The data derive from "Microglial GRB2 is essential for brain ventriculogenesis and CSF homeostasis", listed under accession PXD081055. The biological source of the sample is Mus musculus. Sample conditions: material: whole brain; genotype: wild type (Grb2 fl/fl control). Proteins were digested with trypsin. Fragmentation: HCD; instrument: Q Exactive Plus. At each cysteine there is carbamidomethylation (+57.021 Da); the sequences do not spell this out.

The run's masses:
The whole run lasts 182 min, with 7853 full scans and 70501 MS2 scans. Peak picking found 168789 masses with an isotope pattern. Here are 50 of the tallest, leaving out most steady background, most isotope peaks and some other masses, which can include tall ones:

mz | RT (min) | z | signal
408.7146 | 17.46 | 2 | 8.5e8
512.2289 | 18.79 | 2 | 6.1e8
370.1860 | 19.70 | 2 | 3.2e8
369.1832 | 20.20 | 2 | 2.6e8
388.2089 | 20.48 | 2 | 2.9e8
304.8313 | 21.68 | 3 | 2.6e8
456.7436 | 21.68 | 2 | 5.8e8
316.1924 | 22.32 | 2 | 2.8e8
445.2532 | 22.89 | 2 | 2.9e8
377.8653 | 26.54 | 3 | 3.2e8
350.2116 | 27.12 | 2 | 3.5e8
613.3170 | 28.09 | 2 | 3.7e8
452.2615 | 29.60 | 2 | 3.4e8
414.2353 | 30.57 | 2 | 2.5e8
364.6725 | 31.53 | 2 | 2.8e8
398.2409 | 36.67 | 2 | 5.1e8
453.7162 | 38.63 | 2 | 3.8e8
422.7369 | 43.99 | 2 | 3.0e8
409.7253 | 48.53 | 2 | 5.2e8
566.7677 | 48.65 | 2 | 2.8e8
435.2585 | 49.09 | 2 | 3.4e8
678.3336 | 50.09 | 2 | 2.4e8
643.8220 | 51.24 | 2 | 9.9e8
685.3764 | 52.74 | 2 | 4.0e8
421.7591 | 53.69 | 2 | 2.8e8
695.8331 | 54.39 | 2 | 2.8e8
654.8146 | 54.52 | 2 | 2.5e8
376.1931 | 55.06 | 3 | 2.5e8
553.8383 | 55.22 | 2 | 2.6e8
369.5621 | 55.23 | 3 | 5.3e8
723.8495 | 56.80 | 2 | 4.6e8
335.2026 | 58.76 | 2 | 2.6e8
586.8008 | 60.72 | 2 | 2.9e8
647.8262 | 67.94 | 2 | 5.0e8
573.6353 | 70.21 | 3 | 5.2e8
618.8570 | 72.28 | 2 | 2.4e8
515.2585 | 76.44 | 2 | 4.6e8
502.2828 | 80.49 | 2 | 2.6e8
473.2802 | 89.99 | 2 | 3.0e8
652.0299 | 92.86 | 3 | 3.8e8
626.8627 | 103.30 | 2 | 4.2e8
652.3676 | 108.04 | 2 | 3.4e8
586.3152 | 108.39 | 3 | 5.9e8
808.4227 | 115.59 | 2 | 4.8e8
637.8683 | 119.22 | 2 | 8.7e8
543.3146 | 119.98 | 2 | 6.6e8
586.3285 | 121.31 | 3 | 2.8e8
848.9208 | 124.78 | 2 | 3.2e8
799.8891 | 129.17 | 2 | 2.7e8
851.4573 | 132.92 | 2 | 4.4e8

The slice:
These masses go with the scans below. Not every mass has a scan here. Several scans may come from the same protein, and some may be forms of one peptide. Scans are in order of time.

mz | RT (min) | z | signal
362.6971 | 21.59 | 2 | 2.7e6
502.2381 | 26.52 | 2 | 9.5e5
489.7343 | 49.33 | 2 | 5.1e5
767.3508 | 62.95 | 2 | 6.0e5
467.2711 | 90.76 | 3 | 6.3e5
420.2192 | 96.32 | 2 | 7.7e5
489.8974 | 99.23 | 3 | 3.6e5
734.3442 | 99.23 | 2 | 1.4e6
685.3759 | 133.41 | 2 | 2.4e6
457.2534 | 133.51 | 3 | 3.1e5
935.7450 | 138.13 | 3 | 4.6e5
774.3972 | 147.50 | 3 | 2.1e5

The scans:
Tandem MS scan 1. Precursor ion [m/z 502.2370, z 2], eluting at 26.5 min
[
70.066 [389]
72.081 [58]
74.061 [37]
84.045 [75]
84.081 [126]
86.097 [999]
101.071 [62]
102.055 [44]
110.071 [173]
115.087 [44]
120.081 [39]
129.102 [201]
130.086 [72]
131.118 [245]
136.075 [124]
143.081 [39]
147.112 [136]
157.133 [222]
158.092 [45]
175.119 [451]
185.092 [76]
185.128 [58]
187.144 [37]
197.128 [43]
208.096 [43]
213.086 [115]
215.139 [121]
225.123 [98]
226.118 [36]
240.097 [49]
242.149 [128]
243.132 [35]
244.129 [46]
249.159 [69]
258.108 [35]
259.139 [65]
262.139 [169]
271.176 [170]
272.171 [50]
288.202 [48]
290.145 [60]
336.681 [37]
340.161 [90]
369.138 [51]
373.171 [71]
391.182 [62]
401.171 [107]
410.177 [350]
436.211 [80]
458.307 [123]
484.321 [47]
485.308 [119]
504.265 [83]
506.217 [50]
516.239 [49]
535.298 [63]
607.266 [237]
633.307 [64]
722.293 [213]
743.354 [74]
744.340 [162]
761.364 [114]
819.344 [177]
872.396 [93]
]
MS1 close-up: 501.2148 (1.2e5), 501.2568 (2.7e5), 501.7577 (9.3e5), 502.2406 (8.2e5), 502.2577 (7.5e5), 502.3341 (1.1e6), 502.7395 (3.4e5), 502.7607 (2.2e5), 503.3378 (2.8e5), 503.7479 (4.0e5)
Assignments: 70.07 P immonium | 74.06 T immonium | 84.05 E-H2O immonium | 86.10 L/I immonium | 102.06 E immonium | 157.13 a2 | 158.09 y1-NH3 | 175.12 y1 | 185.09 internal PD-CO | 185.13 b2 | 213.09 internal PD | 290.15 y2 | 410.18 y7 2+ | 506.22 y4 | 607.27 y5 | 722.29 y6 | 819.34 y7
Top hit: ALPDTSEDR - 0.99
From: Striatin (Strn, O55106)

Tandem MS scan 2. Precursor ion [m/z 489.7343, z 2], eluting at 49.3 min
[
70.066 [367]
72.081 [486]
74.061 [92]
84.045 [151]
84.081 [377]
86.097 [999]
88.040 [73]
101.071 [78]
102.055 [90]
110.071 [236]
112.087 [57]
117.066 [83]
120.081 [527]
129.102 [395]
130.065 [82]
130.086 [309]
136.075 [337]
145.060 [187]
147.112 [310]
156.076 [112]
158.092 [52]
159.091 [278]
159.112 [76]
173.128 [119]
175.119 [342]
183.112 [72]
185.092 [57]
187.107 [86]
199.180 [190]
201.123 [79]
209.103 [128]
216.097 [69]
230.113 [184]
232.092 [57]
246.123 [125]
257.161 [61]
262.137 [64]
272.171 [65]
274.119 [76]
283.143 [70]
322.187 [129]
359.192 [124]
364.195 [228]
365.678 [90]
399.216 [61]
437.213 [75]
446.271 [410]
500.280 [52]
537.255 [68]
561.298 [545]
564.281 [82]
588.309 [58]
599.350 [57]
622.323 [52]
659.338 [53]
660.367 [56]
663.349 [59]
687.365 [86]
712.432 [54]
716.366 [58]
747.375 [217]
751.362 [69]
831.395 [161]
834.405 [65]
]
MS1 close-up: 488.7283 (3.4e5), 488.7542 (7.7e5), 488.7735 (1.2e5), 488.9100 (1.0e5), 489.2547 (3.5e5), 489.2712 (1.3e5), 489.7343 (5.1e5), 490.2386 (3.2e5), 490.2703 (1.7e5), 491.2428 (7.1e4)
Assignments: 70.07 P immonium | 72.08 V immonium | 112.09 R-NH3 immonium | 117.07 a2 | 145.06 b2 | 158.09 y1-NH3 | 175.12 y1 | 272.17 y2 | 687.37 y5 | 834.41 y6
Top hit: SGM(ox)VCRPR - 0.99
From: Surfeit locus protein 1 (Surf1, P09925)

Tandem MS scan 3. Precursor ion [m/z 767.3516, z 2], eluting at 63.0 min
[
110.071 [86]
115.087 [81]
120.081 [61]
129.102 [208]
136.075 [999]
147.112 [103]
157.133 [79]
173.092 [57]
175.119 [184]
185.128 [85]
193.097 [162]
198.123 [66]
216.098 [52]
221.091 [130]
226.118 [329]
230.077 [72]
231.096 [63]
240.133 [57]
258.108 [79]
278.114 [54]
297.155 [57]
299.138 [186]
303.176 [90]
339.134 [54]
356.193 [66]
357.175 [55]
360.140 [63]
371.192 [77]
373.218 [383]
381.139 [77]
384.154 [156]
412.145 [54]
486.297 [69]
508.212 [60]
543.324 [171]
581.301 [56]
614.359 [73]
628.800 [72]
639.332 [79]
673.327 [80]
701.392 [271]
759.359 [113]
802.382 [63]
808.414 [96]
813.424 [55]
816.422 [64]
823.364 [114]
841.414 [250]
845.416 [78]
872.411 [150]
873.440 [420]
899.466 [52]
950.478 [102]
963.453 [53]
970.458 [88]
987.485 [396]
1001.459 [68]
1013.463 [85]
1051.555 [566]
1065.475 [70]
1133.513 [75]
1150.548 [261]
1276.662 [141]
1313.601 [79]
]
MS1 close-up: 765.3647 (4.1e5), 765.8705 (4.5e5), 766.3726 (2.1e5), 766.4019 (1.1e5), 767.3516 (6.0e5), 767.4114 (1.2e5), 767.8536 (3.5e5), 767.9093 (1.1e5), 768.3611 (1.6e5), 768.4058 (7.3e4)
Assignments: 136.08 Y immonium | 175.12 y1 | 193.10 a2 | 216.10 internal SAG | 221.09 b2 | 278.11 internal YN | 356.19 y3-NH3 | 373.22 y3 | 384.15 b3 | 486.30 y4 | 543.32 y5 | 614.36 y6 | 701.39 y7 | 816.42 y8 | 873.44 y9 | 970.46 y10-NH3 | 987.49 y10 | 1133.51 y11-NH3 | 1150.55 y11 | 1313.60 y12
Top hit: GYYYNGDSAGLPTR - 0.99
From: Ubiquitin-like modifier-activating enzyme ATG7 (Atg7, Q9D906)

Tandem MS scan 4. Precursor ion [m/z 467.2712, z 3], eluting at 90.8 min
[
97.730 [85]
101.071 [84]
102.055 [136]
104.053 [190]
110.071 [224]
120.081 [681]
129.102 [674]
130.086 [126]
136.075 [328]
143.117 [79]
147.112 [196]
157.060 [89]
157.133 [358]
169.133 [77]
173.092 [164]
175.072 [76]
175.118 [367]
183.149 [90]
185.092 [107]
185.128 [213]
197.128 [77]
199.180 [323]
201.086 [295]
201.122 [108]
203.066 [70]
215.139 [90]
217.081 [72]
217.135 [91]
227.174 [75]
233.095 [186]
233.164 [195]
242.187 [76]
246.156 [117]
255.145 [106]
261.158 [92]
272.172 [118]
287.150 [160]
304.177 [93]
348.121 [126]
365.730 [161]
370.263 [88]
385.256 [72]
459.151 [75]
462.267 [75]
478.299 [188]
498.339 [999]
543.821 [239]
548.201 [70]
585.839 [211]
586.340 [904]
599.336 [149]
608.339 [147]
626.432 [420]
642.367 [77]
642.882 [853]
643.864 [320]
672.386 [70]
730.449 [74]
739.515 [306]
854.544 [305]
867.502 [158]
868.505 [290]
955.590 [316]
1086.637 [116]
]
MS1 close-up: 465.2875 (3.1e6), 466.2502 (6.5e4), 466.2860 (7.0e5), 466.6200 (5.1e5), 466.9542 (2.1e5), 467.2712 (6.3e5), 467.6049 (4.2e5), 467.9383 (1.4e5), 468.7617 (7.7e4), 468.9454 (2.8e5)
Assignments: 102.06 E immonium | 104.05 M immonium | 157.13 a2 | 175.12 y1 | 185.13 b2 | 348.12 internal MTD | 370.26 y6 2+ | 478.30 y8 2+ | 498.34 y4 | 543.82 y9 2+ | 599.34 y10-H2O 2+ | 608.34 y10 2+ | 626.43 y5 | 643.86 y11 2+ | 739.52 y6 | 854.54 y7 | 955.59 y8 | 1086.64 y9
Top hit: IAEMTDIKPILR - 0.99
From: Presequence protease, mitochondrial (Pitrm1, Q8K411)

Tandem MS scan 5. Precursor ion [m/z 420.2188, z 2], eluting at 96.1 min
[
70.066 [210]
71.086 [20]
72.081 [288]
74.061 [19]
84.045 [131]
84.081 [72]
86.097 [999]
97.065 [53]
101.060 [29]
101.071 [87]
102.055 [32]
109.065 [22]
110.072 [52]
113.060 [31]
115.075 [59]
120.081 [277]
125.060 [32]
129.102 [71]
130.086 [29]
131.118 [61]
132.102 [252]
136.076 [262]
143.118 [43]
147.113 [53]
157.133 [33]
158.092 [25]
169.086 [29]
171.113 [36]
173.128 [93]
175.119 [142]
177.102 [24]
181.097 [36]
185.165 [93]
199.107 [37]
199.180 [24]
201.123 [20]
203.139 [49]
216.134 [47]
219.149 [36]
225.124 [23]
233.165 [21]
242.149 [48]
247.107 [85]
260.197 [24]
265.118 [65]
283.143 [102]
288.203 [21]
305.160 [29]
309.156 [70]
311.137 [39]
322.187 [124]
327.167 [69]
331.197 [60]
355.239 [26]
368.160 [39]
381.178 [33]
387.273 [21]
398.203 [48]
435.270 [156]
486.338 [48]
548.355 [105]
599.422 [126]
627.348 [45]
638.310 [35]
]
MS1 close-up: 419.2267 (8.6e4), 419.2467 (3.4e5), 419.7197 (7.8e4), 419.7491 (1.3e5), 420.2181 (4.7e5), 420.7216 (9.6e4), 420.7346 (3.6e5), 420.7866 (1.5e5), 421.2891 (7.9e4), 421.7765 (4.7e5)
Assignments: no assignments
Top hit: no peptide assigned

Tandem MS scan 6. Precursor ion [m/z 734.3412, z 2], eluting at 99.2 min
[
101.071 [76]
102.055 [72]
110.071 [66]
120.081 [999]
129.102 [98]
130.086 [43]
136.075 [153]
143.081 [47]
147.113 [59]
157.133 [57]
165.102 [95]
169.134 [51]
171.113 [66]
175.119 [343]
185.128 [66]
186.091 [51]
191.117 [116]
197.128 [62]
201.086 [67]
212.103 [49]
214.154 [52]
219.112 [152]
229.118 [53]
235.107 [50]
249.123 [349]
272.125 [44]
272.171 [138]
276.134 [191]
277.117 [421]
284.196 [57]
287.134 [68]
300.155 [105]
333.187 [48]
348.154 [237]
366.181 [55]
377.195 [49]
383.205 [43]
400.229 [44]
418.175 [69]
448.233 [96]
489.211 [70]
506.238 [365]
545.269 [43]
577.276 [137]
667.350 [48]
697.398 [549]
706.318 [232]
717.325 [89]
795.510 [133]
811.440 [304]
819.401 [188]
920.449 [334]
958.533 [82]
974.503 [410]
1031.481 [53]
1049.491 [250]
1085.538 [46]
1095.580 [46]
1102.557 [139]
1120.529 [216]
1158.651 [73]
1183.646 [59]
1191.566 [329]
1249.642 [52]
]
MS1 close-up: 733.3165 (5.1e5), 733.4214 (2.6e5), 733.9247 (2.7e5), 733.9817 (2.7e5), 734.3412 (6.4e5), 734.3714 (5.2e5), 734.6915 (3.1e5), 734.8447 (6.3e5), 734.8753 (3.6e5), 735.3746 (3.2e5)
Assignments: 102.06 E immonium | 120.08 F immonium | 143.08 internal AA | 175.12 y1 | 201.09 internal EA | 249.12 a2 | 272.13 internal EAA | 277.12 b2 | 348.15 b3 | 377.20 y3 | 448.23 y4 | 577.28 y5 | 706.32 y6 | 819.40 y7 | 920.45 y8 | 1031.48 y9-H2O | 1049.49 y9 | 1120.53 y10 | 1191.57 y11
Top hit: FEAAETLEEAAMR - 0.99
From: Kinesin light chain 1 (Klc1, O88447)

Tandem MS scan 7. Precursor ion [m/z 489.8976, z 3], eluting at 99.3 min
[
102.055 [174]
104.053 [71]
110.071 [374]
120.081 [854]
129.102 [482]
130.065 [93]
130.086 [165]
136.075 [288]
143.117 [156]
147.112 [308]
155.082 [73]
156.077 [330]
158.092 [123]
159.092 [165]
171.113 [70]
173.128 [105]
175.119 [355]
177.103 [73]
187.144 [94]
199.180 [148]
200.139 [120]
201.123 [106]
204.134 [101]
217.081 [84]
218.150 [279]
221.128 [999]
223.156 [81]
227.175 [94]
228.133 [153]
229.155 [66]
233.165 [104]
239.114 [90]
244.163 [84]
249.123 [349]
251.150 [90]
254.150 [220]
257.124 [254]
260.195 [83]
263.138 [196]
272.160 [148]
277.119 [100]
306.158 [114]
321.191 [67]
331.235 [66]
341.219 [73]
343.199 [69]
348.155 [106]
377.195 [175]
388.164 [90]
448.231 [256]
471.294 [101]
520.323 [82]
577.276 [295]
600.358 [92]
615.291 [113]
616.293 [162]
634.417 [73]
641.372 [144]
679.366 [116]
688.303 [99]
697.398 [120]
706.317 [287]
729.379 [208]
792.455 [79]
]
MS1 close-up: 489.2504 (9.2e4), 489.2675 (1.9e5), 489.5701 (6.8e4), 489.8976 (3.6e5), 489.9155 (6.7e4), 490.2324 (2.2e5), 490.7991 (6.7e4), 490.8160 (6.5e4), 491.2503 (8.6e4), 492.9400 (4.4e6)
The same neutral mass as scan 6, in a different charge state and at about the same time. Recurring here: scan 6's b2, b3, y1, y3, y4, y5 and y6.
Assignments: 102.06 E immonium | 104.05 M immonium | 120.08 F immonium | 158.09 y1-NH3 | 175.12 y1 | 249.12 a2 | 277.12 b2 | 306.16 y2 | 348.16 b3 | 377.20 y3 | 448.23 y4 | 577.28 y5 | 688.30 y6-H2O | 706.32 y6
Top hit: FEAAETLEEAAMR - 0.99
From: Kinesin light chain 1 (Klc1, O88447)

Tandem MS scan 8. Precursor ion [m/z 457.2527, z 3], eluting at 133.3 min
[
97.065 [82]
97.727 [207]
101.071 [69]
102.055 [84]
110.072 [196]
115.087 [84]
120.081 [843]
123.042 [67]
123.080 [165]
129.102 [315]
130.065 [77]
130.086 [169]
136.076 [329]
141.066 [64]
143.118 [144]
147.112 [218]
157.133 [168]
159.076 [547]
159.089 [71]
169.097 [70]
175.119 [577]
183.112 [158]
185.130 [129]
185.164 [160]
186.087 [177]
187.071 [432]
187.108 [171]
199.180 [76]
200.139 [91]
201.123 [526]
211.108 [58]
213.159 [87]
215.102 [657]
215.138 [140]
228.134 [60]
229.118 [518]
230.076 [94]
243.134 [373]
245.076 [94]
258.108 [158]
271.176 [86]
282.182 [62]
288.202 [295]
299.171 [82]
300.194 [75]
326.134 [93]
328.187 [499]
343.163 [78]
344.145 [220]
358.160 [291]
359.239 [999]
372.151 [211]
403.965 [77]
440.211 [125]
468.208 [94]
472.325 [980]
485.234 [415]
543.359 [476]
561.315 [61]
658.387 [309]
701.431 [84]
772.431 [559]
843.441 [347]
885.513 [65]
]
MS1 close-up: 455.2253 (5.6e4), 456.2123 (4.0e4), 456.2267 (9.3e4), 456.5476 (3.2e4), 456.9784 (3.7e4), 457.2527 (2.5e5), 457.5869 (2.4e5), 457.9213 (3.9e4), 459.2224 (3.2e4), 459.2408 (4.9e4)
Assignments: 157.13 internal AL-CO | 159.08 a2 | 175.12 y1 | 185.13 internal AL | 186.09 internal AN | 187.07 b2 | 200.14 internal NL-CO | 228.13 internal NL | 230.08 internal ND | 258.11 b3 | 271.18 y2-NH3 | 288.20 y2 | 299.17 internal ANL | 343.16 internal LND | 359.24 y3 | 372.15 b4 | 468.21 b5-NH3 | 472.33 y4 | 485.23 b5 | 543.36 y5 | 658.39 y6 | 772.43 y7 | 885.51 y8
Top hit: DAANLLNDALAIR - 0.99
From: Kinesin light chain 1 (Klc1, O88447)

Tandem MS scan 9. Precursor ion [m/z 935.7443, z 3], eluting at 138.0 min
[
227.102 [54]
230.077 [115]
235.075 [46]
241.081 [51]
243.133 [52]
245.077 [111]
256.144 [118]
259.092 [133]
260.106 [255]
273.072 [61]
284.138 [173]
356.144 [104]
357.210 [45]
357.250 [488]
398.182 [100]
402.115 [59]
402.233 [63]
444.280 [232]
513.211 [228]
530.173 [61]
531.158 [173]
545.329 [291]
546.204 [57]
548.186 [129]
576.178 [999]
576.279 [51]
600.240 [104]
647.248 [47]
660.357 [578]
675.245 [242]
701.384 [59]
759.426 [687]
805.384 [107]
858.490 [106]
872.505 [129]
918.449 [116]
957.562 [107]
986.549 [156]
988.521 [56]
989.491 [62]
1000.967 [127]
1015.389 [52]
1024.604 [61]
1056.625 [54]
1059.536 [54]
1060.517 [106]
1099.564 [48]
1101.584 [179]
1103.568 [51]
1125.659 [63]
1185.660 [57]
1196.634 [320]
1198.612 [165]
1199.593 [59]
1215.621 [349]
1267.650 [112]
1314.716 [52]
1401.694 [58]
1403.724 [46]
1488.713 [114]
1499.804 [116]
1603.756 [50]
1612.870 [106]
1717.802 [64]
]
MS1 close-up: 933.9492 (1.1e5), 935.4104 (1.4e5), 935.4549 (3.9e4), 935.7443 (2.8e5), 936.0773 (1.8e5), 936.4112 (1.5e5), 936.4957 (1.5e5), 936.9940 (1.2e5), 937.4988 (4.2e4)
Assignments: 245.08 b2 | 1401.69 y11 | 1488.71 y12
Top hit: EDSCNAGPEDIQSRIGHCM(ox)LFHSK as its M+1 isotope - 0.55; or anything else - 0.45
From: Muskelin (Mkln1, O89050), if the peptide is right

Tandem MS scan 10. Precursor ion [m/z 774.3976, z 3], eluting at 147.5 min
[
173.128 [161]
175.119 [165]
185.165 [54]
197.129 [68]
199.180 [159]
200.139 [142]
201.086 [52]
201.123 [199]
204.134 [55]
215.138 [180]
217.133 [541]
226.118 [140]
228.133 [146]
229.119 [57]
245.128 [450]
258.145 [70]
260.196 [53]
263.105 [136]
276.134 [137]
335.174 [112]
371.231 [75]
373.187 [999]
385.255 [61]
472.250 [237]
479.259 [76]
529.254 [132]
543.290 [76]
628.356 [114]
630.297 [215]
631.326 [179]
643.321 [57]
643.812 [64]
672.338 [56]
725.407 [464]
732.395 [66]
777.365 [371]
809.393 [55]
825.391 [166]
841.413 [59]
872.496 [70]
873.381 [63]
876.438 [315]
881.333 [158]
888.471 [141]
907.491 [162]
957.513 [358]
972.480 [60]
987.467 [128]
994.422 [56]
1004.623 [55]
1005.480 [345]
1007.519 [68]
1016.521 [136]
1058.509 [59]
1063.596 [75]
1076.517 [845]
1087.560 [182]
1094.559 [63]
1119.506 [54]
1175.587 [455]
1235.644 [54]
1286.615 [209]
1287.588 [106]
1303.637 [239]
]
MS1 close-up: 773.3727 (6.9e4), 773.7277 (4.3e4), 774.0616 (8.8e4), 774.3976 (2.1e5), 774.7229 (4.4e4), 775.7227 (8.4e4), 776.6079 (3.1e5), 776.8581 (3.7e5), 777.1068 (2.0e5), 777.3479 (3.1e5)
Assignments: 175.12 y1 | 197.13 b2-H2O | 215.14 b2 | 258.15 internal TVG | 371.23 b4 | 385.26 y3 | 628.36 y5 | 725.41 y6 | 888.47 y7 | 987.47 b9-H2O | 1005.48 b9 | 1016.52 y8 | 1087.56 y9 | 1119.51 b10 | 1286.62 b12-NH3 | 1303.64 b12
Top hit: ITVGVYDPCNLAQYPGWPLR as its M+2 isotope - 0.99
From: Ubiquitin-like modifier-activating enzyme ATG7 (Atg7, Q9D906)

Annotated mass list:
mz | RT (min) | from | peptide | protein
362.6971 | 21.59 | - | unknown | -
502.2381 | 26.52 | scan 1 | ALPDTSEDR | Strn
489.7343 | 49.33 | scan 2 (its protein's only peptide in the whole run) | SGM(ox)VCRPR | Surf1 (rests on one peptide)
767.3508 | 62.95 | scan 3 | GYYYNGDSAGLPTR | Atg7
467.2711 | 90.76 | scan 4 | IAEMTDIKPILR | Pitrm1
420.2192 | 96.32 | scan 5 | unknown | -
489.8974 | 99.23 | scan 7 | FEAAETLEEAAMR | Klc1
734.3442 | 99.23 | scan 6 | FEAAETLEEAAMR | Klc1
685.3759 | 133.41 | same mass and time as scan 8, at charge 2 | DAANLLNDALAIR | Klc1
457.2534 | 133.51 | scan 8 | DAANLLNDALAIR | Klc1
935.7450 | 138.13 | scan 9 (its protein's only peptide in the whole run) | EDSCNAGPEDIQSRIGHCM(ox)LFHSK as its M+1 isotope (uncertain) | Mkln1, if the peptide is right (rests on one peptide)
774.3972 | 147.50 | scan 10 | ITVGVYDPCNLAQYPGWPLR as its M+2 isotope | Atg7

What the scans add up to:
- Scans 3 and 10: 2 peptides of Ubiquitin-like modifier-activating enzyme ATG7 (Atg7, Q9D906). These scans cover residues 45-58 and 223-242 of its 698 residues.
- Scans 6, 7 and 8: 2 peptides of Kinesin light chain 1 (Klc1, O88447). These scans cover residues 271-283 and 479-491 of its 541 residues.